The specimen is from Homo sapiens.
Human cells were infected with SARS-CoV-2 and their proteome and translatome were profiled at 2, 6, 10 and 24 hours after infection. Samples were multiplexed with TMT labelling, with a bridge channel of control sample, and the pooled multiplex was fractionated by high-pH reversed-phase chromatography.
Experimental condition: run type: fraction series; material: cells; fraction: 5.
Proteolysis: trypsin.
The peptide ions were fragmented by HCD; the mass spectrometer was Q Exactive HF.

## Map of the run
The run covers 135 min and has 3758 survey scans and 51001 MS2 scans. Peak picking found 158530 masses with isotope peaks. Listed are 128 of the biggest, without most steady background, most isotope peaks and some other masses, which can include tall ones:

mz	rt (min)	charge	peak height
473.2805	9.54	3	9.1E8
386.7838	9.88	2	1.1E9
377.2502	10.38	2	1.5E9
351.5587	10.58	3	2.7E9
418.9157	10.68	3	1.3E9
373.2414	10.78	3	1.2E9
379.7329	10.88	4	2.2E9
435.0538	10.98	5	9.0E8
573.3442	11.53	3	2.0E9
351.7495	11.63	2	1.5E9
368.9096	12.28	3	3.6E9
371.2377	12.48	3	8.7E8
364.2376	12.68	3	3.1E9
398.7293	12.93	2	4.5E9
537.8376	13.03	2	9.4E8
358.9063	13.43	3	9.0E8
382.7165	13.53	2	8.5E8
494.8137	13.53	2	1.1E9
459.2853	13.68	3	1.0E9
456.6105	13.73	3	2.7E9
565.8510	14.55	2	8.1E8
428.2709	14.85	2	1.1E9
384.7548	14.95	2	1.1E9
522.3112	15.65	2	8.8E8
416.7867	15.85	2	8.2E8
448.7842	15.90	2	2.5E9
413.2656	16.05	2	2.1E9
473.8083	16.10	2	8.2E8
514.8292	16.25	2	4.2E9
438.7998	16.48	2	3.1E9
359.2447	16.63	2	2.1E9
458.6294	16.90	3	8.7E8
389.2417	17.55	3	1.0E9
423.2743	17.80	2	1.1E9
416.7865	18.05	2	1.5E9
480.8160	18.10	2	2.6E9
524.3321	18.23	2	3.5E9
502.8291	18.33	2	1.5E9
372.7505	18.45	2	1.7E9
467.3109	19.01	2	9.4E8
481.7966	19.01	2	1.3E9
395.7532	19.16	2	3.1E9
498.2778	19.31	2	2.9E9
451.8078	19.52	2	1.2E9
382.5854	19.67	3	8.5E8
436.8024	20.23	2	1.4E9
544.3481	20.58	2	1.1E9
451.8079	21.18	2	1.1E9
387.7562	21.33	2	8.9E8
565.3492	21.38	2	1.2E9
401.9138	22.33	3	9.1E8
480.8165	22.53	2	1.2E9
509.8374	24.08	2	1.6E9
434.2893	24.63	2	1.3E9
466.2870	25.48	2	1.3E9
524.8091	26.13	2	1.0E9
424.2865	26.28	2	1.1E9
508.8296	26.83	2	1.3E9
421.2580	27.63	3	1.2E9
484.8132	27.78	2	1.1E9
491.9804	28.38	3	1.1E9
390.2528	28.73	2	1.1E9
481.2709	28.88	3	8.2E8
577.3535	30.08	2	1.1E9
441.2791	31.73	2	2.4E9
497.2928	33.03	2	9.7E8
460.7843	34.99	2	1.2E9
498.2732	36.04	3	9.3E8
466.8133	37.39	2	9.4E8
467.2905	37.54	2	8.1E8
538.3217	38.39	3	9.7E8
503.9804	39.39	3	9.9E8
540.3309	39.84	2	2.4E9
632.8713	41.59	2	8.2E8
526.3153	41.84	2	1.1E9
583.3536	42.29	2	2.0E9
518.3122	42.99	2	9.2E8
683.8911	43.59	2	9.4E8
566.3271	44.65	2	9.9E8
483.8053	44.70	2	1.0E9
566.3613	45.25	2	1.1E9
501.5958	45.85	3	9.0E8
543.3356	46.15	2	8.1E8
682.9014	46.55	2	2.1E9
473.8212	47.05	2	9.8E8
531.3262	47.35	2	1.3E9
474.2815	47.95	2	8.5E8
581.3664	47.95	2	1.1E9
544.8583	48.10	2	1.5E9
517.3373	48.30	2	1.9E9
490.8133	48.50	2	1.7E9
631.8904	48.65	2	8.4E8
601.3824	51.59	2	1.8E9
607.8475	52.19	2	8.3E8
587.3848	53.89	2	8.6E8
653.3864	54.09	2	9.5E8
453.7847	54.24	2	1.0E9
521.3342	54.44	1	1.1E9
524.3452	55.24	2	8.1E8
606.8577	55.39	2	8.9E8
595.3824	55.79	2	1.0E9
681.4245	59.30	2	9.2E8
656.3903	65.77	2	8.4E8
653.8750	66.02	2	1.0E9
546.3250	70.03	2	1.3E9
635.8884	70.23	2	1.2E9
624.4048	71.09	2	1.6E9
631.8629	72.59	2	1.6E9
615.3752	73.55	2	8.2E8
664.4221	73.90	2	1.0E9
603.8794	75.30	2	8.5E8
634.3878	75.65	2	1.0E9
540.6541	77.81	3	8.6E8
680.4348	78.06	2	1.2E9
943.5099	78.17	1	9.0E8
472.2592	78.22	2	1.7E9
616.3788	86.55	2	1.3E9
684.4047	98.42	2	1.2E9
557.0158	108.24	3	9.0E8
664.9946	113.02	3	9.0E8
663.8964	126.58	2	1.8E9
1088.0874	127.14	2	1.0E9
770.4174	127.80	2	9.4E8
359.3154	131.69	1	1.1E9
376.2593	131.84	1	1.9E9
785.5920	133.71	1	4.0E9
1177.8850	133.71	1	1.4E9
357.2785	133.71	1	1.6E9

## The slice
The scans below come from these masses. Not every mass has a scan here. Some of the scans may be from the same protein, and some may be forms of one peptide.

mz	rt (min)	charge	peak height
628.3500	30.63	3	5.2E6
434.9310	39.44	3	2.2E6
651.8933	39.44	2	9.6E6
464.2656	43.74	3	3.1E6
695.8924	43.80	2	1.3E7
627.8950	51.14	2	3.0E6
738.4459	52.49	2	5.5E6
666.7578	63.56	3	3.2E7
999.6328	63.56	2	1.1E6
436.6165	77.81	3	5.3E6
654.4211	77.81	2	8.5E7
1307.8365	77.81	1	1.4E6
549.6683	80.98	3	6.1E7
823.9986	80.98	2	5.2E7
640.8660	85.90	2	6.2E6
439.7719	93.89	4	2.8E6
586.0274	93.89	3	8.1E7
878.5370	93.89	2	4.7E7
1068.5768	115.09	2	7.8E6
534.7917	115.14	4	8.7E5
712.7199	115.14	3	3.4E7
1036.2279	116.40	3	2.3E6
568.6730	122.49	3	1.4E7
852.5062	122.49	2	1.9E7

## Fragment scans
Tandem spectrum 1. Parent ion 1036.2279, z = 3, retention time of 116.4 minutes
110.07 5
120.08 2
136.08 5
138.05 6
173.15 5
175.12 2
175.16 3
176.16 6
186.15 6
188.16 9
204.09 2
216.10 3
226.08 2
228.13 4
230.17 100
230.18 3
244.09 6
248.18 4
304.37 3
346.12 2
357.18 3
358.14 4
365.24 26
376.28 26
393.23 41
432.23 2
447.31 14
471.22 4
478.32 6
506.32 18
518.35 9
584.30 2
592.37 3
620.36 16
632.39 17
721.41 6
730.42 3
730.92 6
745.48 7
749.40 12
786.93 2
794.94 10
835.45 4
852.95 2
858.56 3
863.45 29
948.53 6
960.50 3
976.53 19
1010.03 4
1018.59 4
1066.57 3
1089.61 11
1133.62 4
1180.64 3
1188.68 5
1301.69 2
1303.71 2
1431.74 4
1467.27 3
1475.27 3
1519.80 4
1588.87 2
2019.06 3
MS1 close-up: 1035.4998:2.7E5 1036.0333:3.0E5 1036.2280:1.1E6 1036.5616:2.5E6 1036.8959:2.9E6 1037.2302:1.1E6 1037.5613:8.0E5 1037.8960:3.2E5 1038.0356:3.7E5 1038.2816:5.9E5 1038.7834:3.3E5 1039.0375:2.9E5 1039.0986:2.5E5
Best hit: (tmt)-YINENLIVNTDELGRDC(cam)LINAAK(tmt)
Confidence: confident, 99%
Next best: none in contention
Peak identities:
| m/z | ion |
|---|---|
| 376.28 | y1 |
| 447.31 | y2 |
| 518.35 | y3 |
| 632.39 | y4 |
| 745.48 | y5 |
| 858.56 | y6 |
| 1018.59 | y7 |
| 1133.62 | y8 |
| 730.42 | y11^2 |
| 1588.87 | y12 |
| 794.94 | y12^2 |
| 393.23 | b1 |
| 506.32 | b2 |
| 620.36 | b3 |
| 749.40 | b4 |
| 863.45 | b5 |
| 976.53 | b6 |
| 1089.61 | b7 |
| 1188.68 | b8 |
| 721.41 | y11-H2O^2 |
| 365.24 | a1 |
| 478.32 | a2 |
| 592.37 | a3 |
| 835.45 | a5 |
| 948.53 | a6 |
| 216.10 | internal-NT |
| 226.08 | internal-NE-H2O |
| 228.13 | internal-IN |
| 244.09 | internal-NE |
| 346.12 | internal-TDE |
| 357.18 | internal-INE |
| 358.14 | internal-NEN |
| 471.22 | internal-INEN |
| 136.08 | immonium Y |
| 230.17 | tag ion |

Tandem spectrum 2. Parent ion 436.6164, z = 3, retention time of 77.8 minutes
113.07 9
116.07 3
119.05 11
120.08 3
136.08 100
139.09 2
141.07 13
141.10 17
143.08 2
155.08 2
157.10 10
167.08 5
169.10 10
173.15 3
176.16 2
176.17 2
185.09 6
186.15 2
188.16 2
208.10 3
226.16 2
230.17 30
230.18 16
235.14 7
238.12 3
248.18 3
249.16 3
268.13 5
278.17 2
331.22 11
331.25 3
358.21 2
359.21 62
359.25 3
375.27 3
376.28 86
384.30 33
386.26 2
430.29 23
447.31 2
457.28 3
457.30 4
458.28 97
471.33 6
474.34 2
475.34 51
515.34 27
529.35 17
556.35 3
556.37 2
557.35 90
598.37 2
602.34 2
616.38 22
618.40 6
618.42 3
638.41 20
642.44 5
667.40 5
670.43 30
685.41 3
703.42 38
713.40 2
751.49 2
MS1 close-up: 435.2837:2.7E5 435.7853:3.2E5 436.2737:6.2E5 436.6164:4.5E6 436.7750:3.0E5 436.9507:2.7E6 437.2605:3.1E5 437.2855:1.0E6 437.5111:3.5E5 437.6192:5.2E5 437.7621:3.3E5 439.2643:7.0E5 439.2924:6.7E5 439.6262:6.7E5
Best hit: (tmt)-EVVLYVK(tmt)
Confidence: confident, 99%
Next best: none in contention
Peak identities:
| m/z | ion |
|---|---|
| 376.28 | y1 |
| 475.34 | y2 |
| 638.41 | y3 |
| 751.49 | y4 |
| 359.21 | b1 |
| 458.28 | b2 |
| 557.35 | b3 |
| 670.43 | b4 |
| 359.25 | y1-NH3 |
| 331.22 | a1 |
| 430.29 | a2 |
| 529.35 | a3 |
| 642.44 | a4 |
| 136.08 | immonium Y |
| 230.17 | tag ion |

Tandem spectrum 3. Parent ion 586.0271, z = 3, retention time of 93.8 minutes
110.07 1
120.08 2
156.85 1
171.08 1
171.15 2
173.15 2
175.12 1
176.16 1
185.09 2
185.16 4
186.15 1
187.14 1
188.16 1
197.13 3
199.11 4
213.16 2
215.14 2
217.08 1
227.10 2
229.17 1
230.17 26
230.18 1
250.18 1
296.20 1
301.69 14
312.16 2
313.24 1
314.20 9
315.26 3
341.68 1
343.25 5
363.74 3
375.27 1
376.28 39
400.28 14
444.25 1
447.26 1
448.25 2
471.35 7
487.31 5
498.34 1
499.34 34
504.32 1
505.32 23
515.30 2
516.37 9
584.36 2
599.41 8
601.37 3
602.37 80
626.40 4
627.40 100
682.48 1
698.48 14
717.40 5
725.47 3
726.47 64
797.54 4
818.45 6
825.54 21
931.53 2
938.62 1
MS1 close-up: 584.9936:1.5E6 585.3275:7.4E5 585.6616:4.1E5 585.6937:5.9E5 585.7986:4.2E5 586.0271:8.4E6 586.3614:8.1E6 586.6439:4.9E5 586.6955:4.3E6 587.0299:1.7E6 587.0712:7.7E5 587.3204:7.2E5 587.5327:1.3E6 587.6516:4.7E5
Best hit: (tmt)-LGVQVVITDPEK(tmt)
Confidence: confident, 99%
Next best: none in contention
Peak identities:
| m/z | ion |
|---|---|
| 376.28 | y1 |
| 505.32 | y2 |
| 602.37 | y3 |
| 301.69 | y3^2 |
| 717.40 | y4 |
| 818.45 | y5 |
| 931.53 | y6 |
| 343.25 | b1 |
| 400.28 | b2 |
| 499.34 | b3 |
| 627.40 | b4 |
| 726.47 | b5 |
| 825.54 | b6 |
| 938.62 | b7 |
| 487.31 | y2-H2O |
| 584.36 | y3-H2O |
| 315.26 | a1 |
| 471.35 | a3 |
| 599.41 | a4 |
| 698.48 | a5 |
| 797.54 | a6 |
| 185.16 | internal-VI-CO |
| 187.14 | internal-IT-CO |
| 197.13 | internal-IT-H2O |
| 199.11 | internal-PE-CO |
| 213.16 | internal-VI |
| 215.14 | internal-IT |
| 217.08 | internal-TD |
| 227.10 | internal-PE |
| 296.20 | internal-VIT-H2O |
| 314.20 | internal-VIT |
| 230.17 | tag ion |

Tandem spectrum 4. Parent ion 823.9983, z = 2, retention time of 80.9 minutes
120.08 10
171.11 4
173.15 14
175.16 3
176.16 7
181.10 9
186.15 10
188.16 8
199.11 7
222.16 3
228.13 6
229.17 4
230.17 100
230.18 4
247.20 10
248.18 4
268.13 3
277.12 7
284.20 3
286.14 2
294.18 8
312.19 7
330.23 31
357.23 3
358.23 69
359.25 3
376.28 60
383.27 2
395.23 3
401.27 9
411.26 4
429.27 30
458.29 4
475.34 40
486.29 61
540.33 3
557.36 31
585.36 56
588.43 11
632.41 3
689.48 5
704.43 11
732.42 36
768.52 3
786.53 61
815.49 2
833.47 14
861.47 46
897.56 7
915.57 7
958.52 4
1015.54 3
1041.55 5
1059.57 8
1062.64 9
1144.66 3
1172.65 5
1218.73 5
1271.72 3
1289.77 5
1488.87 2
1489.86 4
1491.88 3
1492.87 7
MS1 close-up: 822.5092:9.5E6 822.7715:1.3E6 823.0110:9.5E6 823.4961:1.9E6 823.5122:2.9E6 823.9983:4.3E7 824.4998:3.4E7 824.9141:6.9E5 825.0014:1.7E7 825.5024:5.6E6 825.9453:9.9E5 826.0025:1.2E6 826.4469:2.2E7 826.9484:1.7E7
Best hit: (tmt)-QAGVFEPTIVK(tmt)
Confidence: confident, 99%
Next best: none in contention
Peak identities:
| m/z | ion |
|---|---|
| 376.28 | y1 |
| 475.34 | y2 |
| 588.43 | y3 |
| 689.48 | y4 |
| 786.53 | y5 |
| 915.57 | y6 |
| 458.29 | y6^2 |
| 1062.64 | y7 |
| 1218.73 | y9 |
| 1289.77 | y10 |
| 358.23 | b1 |
| 429.27 | b2 |
| 486.29 | b3 |
| 585.36 | b4 |
| 732.42 | b5 |
| 861.47 | b6 |
| 958.52 | b7 |
| 1059.57 | b8 |
| 1172.65 | b9 |
| 1271.72 | b10 |
| 359.25 | y1-NH3 |
| 768.52 | y5-H2O |
| 897.56 | y6-H2O |
| 1041.55 | b8-H2O |
| 330.23 | a1 |
| 401.27 | a2 |
| 557.36 | a4 |
| 704.43 | a5 |
| 833.47 | a6 |
| 1144.66 | a9 |
| 815.49 | p-NH3^2 |
| 171.11 | internal-PT-CO |
| 181.10 | internal-PT-H2O |
| 199.11 | internal-PT |
| 228.13 | internal-AGV |
| 277.12 | internal-FE |
| 294.18 | internal-PTI-H2O |
| 312.19 | internal-PTI |
| 411.26 | internal-PTIV |
| 120.08 | immonium F |
| 230.17 | tag ion |

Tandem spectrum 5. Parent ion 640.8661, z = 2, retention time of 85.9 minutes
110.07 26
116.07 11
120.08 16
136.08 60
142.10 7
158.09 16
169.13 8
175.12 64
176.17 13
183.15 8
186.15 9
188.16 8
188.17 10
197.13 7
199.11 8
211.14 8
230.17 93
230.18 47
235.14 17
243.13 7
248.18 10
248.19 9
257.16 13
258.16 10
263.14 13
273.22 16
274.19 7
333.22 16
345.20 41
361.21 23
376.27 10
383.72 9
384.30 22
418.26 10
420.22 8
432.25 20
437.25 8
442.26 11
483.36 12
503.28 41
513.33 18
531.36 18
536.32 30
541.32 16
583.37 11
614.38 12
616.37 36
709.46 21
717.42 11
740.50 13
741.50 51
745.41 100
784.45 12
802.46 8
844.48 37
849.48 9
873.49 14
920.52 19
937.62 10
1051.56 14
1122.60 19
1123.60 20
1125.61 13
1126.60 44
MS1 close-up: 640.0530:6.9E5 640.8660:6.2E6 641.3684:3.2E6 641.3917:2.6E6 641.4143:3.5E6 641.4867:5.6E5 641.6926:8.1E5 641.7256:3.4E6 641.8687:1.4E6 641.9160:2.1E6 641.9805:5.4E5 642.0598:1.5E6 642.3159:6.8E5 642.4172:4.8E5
Best hit: (tmt)-MAALEVYVR
Confidence: confident, 99%
Next best: none in contention
Peak identities:
| m/z | ion |
|---|---|
| 175.12 | y1 |
| 274.19 | y2 |
| 437.25 | y3 |
| 536.32 | y4 |
| 849.48 | y7 |
| 920.52 | y8 |
| 361.21 | b1 |
| 432.25 | b2 |
| 503.28 | b3 |
| 616.37 | b4 |
| 745.41 | b5 |
| 844.48 | b6 |
| 158.09 | y1-NH3 |
| 257.16 | y2-NH3 |
| 420.22 | y3-NH3 |
| 333.22 | a1 |
| 717.42 | a5 |
| 136.08 | immonium Y |
| 230.17 | tag ion |

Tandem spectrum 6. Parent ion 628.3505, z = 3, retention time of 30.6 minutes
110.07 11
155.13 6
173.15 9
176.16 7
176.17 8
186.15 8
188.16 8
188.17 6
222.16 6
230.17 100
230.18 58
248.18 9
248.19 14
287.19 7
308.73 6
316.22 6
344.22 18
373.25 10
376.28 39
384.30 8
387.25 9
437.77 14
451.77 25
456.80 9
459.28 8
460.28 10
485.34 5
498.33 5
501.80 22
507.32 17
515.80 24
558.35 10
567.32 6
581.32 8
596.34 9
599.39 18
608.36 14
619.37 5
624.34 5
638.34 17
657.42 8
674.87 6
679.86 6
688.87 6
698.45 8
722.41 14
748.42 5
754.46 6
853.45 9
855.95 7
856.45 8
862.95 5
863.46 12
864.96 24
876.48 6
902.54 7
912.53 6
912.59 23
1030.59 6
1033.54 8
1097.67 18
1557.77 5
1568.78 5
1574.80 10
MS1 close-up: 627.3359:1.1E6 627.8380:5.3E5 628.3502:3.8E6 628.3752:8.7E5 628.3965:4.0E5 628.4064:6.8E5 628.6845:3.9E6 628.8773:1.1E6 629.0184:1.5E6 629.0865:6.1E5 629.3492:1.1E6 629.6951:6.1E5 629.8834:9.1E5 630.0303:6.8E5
Best hit: (tmt)-GK(tmt)EEQMNTMK(tmt)
Confidence: confident, 99%
Next best: none in contention
Peak identities:
| m/z | ion |
|---|---|
| 376.28 | y1 |
| 507.32 | y2 |
| 608.36 | y3 |
| 722.41 | y4 |
| 853.45 | y5 |
| 287.19 | b1 |
| 387.25 | b3^2 |
| 902.54 | b4 |
| 451.77 | b4^2 |
| 1030.59 | b5 |
| 515.80 | b5^2 |
| 581.32 | b6^2 |
| 638.34 | b7^2 |
| 688.87 | b8^2 |
| 679.86 | b8-H2O^2 |
| 230.17 | tag ion |

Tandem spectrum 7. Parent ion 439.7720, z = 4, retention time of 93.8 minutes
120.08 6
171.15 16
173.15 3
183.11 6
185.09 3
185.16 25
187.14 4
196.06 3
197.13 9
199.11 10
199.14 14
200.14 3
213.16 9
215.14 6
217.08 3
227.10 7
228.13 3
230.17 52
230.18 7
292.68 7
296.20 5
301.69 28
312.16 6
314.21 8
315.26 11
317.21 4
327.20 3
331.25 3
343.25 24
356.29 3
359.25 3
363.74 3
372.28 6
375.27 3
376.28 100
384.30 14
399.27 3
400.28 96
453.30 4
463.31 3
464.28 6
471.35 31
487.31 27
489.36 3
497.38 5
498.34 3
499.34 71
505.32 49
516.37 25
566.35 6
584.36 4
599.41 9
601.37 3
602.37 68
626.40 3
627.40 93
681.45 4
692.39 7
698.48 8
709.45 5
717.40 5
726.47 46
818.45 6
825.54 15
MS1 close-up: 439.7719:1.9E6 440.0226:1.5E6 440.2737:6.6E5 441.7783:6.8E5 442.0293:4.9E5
The same neutral mass as scan 3, at another charge and at about the same time. The peaks in common include that scan's b5, b6, y1, y2, y3, y3^2, y4 and y5.
Best hit: (tmt)-LGVQVVITDPEK(tmt)
Confidence: confident, 99%
Next best: none in contention
Peak identities:
| m/z | ion |
|---|---|
| 376.28 | y1 |
| 505.32 | y2 |
| 602.37 | y3 |
| 301.69 | y3^2 |
| 717.40 | y4 |
| 818.45 | y5 |
| 343.25 | b1 |
| 400.28 | b2 |
| 499.34 | b3 |
| 627.40 | b4 |
| 726.47 | b5 |
| 825.54 | b6 |
| 359.25 | y1-NH3 |
| 487.31 | y2-H2O |
| 584.36 | y3-H2O |
| 292.68 | y3-H2O^2 |
| 709.45 | b5-NH3 |
| 315.26 | a1 |
| 372.28 | a2 |
| 471.35 | a3 |
| 599.41 | a4 |
| 698.48 | a5 |
| 171.15 | internal-VV-CO |
| 185.16 | internal-VI-CO |
| 187.14 | internal-IT-CO |
| 197.13 | internal-IT-H2O |
| 199.11 | internal-PE-CO |
| 199.14 | internal-VV |
| 200.14 | internal-VQ-CO |
| 213.16 | internal-VI |
| 215.14 | internal-IT |
| 217.08 | internal-TD |
| 227.10 | internal-PE |
| 228.13 | internal-VQ |
| 296.20 | internal-VIT-H2O |
| 314.21 | internal-VIT |
| 327.20 | internal-VQV |
| 230.17 | tag ion |

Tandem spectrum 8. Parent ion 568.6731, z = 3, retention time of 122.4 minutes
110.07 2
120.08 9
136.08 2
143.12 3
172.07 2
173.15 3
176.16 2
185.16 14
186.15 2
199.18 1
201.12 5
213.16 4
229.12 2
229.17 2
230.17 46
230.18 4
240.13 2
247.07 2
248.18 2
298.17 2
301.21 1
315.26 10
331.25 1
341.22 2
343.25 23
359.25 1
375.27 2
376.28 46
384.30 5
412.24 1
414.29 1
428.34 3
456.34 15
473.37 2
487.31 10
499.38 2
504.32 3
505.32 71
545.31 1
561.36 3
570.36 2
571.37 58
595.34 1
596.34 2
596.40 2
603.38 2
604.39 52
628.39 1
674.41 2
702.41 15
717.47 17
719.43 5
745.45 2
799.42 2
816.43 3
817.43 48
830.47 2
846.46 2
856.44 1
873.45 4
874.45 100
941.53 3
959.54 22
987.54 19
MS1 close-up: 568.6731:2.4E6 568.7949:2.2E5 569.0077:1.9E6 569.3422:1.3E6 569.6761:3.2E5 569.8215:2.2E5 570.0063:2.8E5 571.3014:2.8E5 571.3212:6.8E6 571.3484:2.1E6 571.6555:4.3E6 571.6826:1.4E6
Best hit: (tmt)-LLDMDGIIVEK(tmt)
Confidence: confident, 99%
Next best: none in contention
Peak identities:
| m/z | ion |
|---|---|
| 376.28 | y1 |
| 505.32 | y2 |
| 604.39 | y3 |
| 717.47 | y4 |
| 343.25 | b1 |
| 456.34 | b2 |
| 571.37 | b3 |
| 702.41 | b4 |
| 817.43 | b5 |
| 874.45 | b6 |
| 987.54 | b7 |
| 359.25 | y1-NH3 |
| 487.31 | y2-H2O |
| 799.42 | b5-H2O |
| 856.44 | b6-H2O |
| 315.26 | a1 |
| 428.34 | a2 |
| 674.41 | a4 |
| 846.46 | a6 |
| 959.54 | a7 |
| 185.16 | internal-IV-CO |
| 201.12 | internal-LD-CO |
| 213.16 | internal-IV |
| 229.12 | internal-LD |
| 247.07 | internal-DM |
| 230.17 | tag ion |

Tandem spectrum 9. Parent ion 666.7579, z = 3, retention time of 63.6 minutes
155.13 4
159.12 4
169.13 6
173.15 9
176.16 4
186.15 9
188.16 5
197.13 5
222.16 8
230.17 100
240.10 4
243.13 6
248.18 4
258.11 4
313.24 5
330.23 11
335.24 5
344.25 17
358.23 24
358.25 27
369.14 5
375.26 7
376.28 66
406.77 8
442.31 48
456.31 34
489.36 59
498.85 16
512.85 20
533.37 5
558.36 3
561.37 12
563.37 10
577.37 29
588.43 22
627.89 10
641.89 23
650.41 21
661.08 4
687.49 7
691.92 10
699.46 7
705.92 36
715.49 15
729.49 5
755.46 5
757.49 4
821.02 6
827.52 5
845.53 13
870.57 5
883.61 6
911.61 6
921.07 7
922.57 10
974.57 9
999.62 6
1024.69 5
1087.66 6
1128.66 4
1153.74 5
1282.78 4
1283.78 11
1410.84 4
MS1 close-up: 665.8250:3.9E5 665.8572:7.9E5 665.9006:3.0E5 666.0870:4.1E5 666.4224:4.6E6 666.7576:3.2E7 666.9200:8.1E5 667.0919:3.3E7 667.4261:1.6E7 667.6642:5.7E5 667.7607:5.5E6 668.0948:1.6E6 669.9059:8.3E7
Best hit: (tmt)-QK(tmt)PVLEEQVIK(tmt)
Confidence: confident, 99%
Next best: none in contention
Peak identities:
| m/z | ion |
|---|---|
| 376.28 | y1 |
| 489.36 | y2 |
| 588.43 | y3 |
| 845.53 | y5 |
| 974.57 | y6 |
| 1087.66 | y7 |
| 1283.78 | y9 |
| 821.02 | y10^2 |
| 358.23 | b1 |
| 715.49 | b2 |
| 358.25 | b2^2 |
| 406.77 | b3^2 |
| 911.61 | b4 |
| 456.31 | b4^2 |
| 1024.69 | b5 |
| 512.85 | b5^2 |
| 1153.74 | b6 |
| 577.37 | b6^2 |
| 1282.78 | b7 |
| 641.89 | b7^2 |
| 1410.84 | b8 |
| 705.92 | b8^2 |
| 755.46 | b9^2 |
| 699.46 | y4-NH3 |
| 827.52 | y5-H2O |
| 330.23 | a1 |
| 687.49 | a2 |
| 883.61 | a4 |
| 661.08 | p-NH3^3 |
| 169.13 | internal-PV-CO |
| 197.13 | internal-PV |
| 240.10 | internal-EQ-H2O |
| 243.13 | internal-LE |
| 258.11 | internal-EQ |
| 230.17 | tag ion |

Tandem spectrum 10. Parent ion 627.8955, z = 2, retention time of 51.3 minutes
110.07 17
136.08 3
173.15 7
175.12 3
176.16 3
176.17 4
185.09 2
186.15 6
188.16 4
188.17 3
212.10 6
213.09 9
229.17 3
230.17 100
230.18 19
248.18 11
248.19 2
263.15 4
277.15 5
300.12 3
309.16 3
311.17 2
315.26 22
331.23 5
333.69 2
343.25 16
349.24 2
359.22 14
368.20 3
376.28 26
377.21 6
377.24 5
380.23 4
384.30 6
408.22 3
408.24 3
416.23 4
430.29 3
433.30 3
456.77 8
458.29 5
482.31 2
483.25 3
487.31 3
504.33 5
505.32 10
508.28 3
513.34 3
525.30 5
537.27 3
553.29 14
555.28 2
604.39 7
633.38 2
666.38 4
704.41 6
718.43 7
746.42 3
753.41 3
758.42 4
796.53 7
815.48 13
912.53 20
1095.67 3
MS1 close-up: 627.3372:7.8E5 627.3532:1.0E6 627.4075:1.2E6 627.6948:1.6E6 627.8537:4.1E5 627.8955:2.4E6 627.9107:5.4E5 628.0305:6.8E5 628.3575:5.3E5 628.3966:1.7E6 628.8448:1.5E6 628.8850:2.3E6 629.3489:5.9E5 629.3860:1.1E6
Best hit: (tmt)-IPPNVEK(tmt)
Confidence: confident, 99%
Next best: none in contention
Peak identities:
| m/z | ion |
|---|---|
| 376.28 | y1 |
| 505.32 | y2 |
| 604.39 | y3 |
| 718.43 | y4 |
| 815.48 | y5 |
| 408.24 | y5^2 |
| 912.53 | y6 |
| 456.77 | y6^2 |
| 343.25 | b1 |
| 487.31 | y2-H2O |
| 315.26 | a1 |
| 309.16 | internal-PPN |
| 311.17 | internal-PNV |
| 408.22 | internal-PPNV |
| 537.27 | internal-PPNVE |
| 230.17 | tag ion |

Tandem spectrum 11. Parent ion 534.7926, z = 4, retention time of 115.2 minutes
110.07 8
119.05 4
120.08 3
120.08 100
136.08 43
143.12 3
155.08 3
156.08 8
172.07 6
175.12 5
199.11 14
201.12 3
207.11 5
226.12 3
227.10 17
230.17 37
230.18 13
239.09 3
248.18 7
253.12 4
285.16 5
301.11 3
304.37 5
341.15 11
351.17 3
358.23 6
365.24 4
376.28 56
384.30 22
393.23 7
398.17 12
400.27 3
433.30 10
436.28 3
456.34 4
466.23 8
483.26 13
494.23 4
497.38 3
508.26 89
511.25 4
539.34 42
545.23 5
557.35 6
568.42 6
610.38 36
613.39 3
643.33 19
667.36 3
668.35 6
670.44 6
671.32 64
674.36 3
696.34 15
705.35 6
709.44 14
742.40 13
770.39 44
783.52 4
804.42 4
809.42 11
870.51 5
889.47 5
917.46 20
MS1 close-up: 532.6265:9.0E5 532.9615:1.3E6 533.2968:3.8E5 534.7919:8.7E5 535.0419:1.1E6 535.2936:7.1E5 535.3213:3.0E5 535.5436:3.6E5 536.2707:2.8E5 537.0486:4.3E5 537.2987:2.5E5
Best hit: (tmt)-YDYVFPENGLVAYK(tmt)
Confidence: confident, 99%
Next best: none in contention
Peak identities:
| m/z | ion |
|---|---|
| 376.28 | y1 |
| 539.34 | y2 |
| 610.38 | y3 |
| 709.44 | y4 |
| 393.23 | b1 |
| 508.26 | b2 |
| 671.32 | b3 |
| 770.39 | b4 |
| 917.46 | b5 |
| 365.24 | a1 |
| 643.33 | a3 |
| 742.40 | a4 |
| 889.47 | a5 |
| 172.07 | internal-NG |
| 199.11 | internal-PE-CO |
| 227.10 | internal-PE |
| 285.16 | internal-NGL |
| 301.11 | internal-ENG |
| 341.15 | internal-PEN |
| 398.17 | internal-PENG |
| 511.25 | internal-PENGL |
| 120.08 | immonium F |
| 136.08 | immonium Y |
| 230.17 | tag ion |

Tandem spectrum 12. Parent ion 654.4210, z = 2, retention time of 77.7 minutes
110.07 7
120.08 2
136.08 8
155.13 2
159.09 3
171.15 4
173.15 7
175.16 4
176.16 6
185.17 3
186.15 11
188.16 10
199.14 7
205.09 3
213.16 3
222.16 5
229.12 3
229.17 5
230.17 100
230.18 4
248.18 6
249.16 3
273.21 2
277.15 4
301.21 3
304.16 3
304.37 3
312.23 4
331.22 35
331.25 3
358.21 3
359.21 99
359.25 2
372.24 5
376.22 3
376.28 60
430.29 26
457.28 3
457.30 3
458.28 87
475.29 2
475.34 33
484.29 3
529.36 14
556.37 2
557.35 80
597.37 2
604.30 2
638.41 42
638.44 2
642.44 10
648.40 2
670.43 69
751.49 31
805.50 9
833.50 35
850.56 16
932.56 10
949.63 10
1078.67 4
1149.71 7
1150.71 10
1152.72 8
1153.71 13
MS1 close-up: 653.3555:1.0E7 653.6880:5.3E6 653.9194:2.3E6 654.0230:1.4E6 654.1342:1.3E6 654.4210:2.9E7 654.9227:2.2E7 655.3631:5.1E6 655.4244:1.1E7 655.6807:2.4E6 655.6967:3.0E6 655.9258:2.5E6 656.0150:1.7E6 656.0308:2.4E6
The same neutral mass as scan 2, at another charge and at about the same time. Shared peaks include that scan's b1, b2, b3, b4, y1, y2, y3 and y4.
Best hit: (tmt)-EVVLYVK(tmt)
Confidence: confident, 99%
Next best: none in contention
Peak identities:
| m/z | ion |
|---|---|
| 376.28 | y1 |
| 475.34 | y2 |
| 638.41 | y3 |
| 751.49 | y4 |
| 850.56 | y5 |
| 949.63 | y6 |
| 359.21 | b1 |
| 458.28 | b2 |
| 557.35 | b3 |
| 670.43 | b4 |
| 833.50 | b5 |
| 932.56 | b6 |
| 359.25 | y1-NH3 |
| 331.22 | a1 |
| 430.29 | a2 |
| 529.36 | a3 |
| 642.44 | a4 |
| 805.50 | a5 |
| 171.15 | internal-VV-CO |
| 185.17 | internal-VL-CO |
| 199.14 | internal-VV |
| 213.16 | internal-VL |
| 249.16 | internal-LY-CO |
| 277.15 | internal-LY |
| 312.23 | internal-VVL |
| 376.22 | internal-VLY |
| 475.29 | internal-VVLY |
| 136.08 | immonium Y |
| 230.17 | tag ion |

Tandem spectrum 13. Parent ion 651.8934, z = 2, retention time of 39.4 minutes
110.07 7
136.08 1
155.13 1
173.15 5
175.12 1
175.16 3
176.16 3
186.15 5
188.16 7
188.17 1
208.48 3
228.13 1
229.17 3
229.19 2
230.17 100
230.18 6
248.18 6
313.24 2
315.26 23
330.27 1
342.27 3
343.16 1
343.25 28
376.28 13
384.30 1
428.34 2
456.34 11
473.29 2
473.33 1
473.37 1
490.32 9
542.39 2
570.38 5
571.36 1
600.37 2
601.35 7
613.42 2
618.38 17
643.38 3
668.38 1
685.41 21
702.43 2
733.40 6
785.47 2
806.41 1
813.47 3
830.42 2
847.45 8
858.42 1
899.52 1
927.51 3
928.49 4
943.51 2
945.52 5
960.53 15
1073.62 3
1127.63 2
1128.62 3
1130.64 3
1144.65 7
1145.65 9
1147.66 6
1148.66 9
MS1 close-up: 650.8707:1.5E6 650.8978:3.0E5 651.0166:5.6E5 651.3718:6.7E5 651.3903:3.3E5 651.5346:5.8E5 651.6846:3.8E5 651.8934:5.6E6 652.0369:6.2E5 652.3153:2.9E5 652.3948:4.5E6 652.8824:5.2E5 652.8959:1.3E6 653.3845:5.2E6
Best hit: (tmt)-ILNDQNK(tmt)
Confidence: confident, 99%
Next best: none in contention
Peak identities:
| m/z | ion |
|---|---|
| 376.28 | y1 |
| 490.32 | y2 |
| 618.38 | y3 |
| 733.40 | y4 |
| 847.45 | y5 |
| 960.53 | y6 |
| 343.25 | b1 |
| 456.34 | b2 |
| 570.38 | b3 |
| 685.41 | b4 |
| 813.47 | b5 |
| 927.51 | b6 |
| 473.29 | y2-NH3 |
| 600.37 | y3-H2O |
| 601.35 | y3-NH3 |
| 830.42 | y5-NH3 |
| 943.51 | y6-NH3 |
| 668.38 | b4-NH3 |
| 315.26 | a1 |
| 428.34 | a2 |
| 542.39 | a3 |
| 785.47 | a5 |
| 899.52 | a6 |
| 643.38 | p-NH3^2 |
| 228.13 | internal-LN |
| 343.16 | internal-LND |
| 230.17 | tag ion |

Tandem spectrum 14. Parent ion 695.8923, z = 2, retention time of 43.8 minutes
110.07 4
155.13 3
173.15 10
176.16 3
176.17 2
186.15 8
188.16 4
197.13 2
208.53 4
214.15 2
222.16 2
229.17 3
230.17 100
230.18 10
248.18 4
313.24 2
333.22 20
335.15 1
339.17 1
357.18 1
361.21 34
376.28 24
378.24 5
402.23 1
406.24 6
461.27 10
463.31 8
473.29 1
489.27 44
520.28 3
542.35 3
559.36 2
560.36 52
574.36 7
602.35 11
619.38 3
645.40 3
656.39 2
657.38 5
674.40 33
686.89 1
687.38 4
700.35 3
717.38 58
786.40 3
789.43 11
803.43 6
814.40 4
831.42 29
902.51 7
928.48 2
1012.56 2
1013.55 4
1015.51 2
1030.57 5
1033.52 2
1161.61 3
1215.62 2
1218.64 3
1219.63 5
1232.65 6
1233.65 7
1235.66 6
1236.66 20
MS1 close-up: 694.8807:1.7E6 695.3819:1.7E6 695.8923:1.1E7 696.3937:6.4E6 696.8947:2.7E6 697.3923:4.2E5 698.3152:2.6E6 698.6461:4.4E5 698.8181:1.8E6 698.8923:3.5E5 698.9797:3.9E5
Best hit: (tmt)-MQLDNPSK(tmt)
Confidence: confident, 99%
Next best: none in contention
Peak identities:
| m/z | ion |
|---|---|
| 376.28 | y1 |
| 463.31 | y2 |
| 560.36 | y3 |
| 674.40 | y4 |
| 789.43 | y5 |
| 902.51 | y6 |
| 1030.57 | y7 |
| 361.21 | b1 |
| 489.27 | b2 |
| 602.35 | b3 |
| 717.38 | b4 |
| 831.42 | b5 |
| 928.48 | b6 |
| 1015.51 | b7 |
| 542.35 | y3-H2O |
| 656.39 | y4-H2O |
| 657.38 | y4-NH3 |
| 1012.56 | y7-H2O |
| 1013.55 | y7-NH3 |
| 700.35 | b4-NH3 |
| 814.40 | b5-NH3 |
| 333.22 | a1 |
| 461.27 | a2 |
| 574.36 | a3 |
| 803.43 | a5 |
| 686.89 | p-H2O^2 |
| 687.38 | p-NH3^2 |
| 357.18 | internal-QLD |
| 230.17 | tag ion |

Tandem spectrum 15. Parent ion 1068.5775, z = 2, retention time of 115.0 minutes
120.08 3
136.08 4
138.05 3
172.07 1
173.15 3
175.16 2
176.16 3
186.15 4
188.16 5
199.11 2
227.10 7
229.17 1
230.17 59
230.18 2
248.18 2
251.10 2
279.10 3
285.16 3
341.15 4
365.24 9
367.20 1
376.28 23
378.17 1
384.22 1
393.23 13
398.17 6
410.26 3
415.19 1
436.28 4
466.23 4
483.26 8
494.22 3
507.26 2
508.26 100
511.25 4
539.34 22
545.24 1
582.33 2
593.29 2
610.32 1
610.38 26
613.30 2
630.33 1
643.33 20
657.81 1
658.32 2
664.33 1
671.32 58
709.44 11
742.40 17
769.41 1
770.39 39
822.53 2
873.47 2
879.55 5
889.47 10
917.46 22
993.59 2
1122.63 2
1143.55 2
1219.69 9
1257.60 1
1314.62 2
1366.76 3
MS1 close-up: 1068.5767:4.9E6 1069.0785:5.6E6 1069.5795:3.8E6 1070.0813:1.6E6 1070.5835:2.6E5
The same neutral mass as scan 11, at another charge and at about the same time. The peaks in common include scan 11's b2, b3, b4, b5, y1, y2, y3 and y4.
Best hit: (tmt)-YDYVFPENGLVAYK(tmt)
Confidence: confident, 99%
Next best: none in contention
Peak identities:
| m/z | ion |
|---|---|
| 376.28 | y1 |
| 539.34 | y2 |
| 610.38 | y3 |
| 709.44 | y4 |
| 822.53 | y5 |
| 879.55 | y6 |
| 993.59 | y7 |
| 1122.63 | y8 |
| 1219.69 | y9 |
| 1366.76 | y10 |
| 393.23 | b1 |
| 508.26 | b2 |
| 671.32 | b3 |
| 770.39 | b4 |
| 917.46 | b5 |
| 1143.55 | b7 |
| 1257.60 | b8 |
| 1314.62 | b9 |
| 365.24 | a1 |
| 643.33 | a3 |
| 742.40 | a4 |
| 889.47 | a5 |
| 172.07 | internal-NG |
| 199.11 | internal-PE-CO |
| 227.10 | internal-PE |
| 251.10 | internal-DY-CO |
| 279.10 | internal-DY |
| 285.16 | internal-NGL |
| 341.15 | internal-PEN |
| 378.17 | internal-DYV |
| 384.22 | internal-NGLV |
| 398.17 | internal-PENG |
| 507.26 | internal-YVFP |
| 511.25 | internal-PENGL |
| 610.32 | internal-PENGLV |
| 120.08 | immonium F |
| 136.08 | immonium Y |
| 230.17 | tag ion |

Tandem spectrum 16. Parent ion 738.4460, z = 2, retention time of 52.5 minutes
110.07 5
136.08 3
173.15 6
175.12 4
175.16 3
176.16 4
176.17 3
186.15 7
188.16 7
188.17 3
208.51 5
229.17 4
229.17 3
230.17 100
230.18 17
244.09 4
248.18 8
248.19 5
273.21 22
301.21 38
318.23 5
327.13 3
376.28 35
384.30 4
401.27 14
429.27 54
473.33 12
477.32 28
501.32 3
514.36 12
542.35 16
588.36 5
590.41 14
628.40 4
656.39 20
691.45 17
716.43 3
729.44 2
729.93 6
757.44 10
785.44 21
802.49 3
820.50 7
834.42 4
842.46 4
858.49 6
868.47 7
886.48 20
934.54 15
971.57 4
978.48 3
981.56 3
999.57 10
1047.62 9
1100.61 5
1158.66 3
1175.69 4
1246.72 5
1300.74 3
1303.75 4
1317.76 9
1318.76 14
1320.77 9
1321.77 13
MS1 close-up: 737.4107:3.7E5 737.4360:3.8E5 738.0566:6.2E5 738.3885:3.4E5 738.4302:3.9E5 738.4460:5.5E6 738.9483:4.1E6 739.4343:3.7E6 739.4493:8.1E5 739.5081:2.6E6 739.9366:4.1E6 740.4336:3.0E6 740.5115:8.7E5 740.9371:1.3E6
Best hit: (tmt)-AQLNETLTK(tmt)
Confidence: confident, 99%
Next best: none in contention
Peak identities:
| m/z | ion |
|---|---|
| 376.28 | y1 |
| 477.32 | y2 |
| 590.41 | y3 |
| 691.45 | y4 |
| 820.50 | y5 |
| 934.54 | y6 |
| 1047.62 | y7 |
| 1175.69 | y8 |
| 301.21 | b1 |
| 429.27 | b2 |
| 542.35 | b3 |
| 656.39 | b4 |
| 785.44 | b5 |
| 886.48 | b6 |
| 999.57 | b7 |
| 1100.61 | b8 |
| 802.49 | y5-H2O |
| 1158.66 | y8-NH3 |
| 868.47 | b6-H2O |
| 981.56 | b7-H2O |
| 273.21 | a1 |
| 401.27 | a2 |
| 514.36 | a3 |
| 628.40 | a4 |
| 757.44 | a5 |
| 858.49 | a6 |
| 971.57 | a7 |
| 729.44 | p-H2O^2 |
| 729.93 | p-NH3^2 |
| 244.09 | internal-NE |
| 230.17 | tag ion |

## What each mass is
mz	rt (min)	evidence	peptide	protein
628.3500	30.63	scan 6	(tmt)-GK(tmt)EEQMNTMK(tmt)	KTN1
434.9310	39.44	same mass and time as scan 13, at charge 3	(tmt)-ILNDQNK(tmt)	KTN1
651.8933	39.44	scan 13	(tmt)-ILNDQNK(tmt)	KTN1
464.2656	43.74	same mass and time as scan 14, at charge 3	(tmt)-MQLDNPSK(tmt)	ACACA
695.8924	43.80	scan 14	(tmt)-MQLDNPSK(tmt)	ACACA
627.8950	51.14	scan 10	(tmt)-IPPNVEK(tmt)	ACACA
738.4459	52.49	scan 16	(tmt)-AQLNETLTK(tmt)	KTN1
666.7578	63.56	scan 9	(tmt)-QK(tmt)PVLEEQVIK(tmt)	KTN1
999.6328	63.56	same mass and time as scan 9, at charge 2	(tmt)-QK(tmt)PVLEEQVIK(tmt)	KTN1
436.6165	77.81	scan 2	(tmt)-EVVLYVK(tmt)	BZW2
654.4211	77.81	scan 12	(tmt)-EVVLYVK(tmt)	BZW2
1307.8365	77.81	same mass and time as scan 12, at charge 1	(tmt)-EVVLYVK(tmt)	BZW2
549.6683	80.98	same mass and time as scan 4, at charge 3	(tmt)-QAGVFEPTIVK(tmt)	TCP1
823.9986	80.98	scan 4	(tmt)-QAGVFEPTIVK(tmt)	TCP1
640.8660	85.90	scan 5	(tmt)-MAALEVYVR	ACACA
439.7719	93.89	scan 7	(tmt)-LGVQVVITDPEK(tmt)	TCP1
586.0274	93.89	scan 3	(tmt)-LGVQVVITDPEK(tmt)	TCP1
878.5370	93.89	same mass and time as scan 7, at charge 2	(tmt)-LGVQVVITDPEK(tmt)	TCP1
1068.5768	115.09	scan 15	(tmt)-YDYVFPENGLVAYK(tmt)	PMM2
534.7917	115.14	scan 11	(tmt)-YDYVFPENGLVAYK(tmt)	PMM2
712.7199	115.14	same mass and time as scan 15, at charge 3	(tmt)-YDYVFPENGLVAYK(tmt)	PMM2
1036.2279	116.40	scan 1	(tmt)-YINENLIVNTDELGRDC(cam)LINAAK(tmt)	TCP1
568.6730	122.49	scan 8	(tmt)-LLDMDGIIVEK(tmt)	EIF3A
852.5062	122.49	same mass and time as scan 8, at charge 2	(tmt)-LLDMDGIIVEK(tmt)	EIF3A

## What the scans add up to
- Scans 1, 3, 4 and 7: 3 peptides of T-complex protein 1 subunit alpha (TCP1, P17987). These scans cover residues 131-153, 248-259 and 500-510 of its 556 residues.
- Scans 5, 10 and 14: 3 peptides of Acetyl-CoA carboxylase 1 (ACACA, Q13085). These scans cover residues 818-825, 910-916 and 1147-1155 of its 2346 residues.
- Scans 6, 9, 13 and 16: 4 peptides of Kinectin (KTN1, Q86UP2). These scans cover residues 121-131, 702-708, 871-880 and 1260-1268 of its 1357 residues.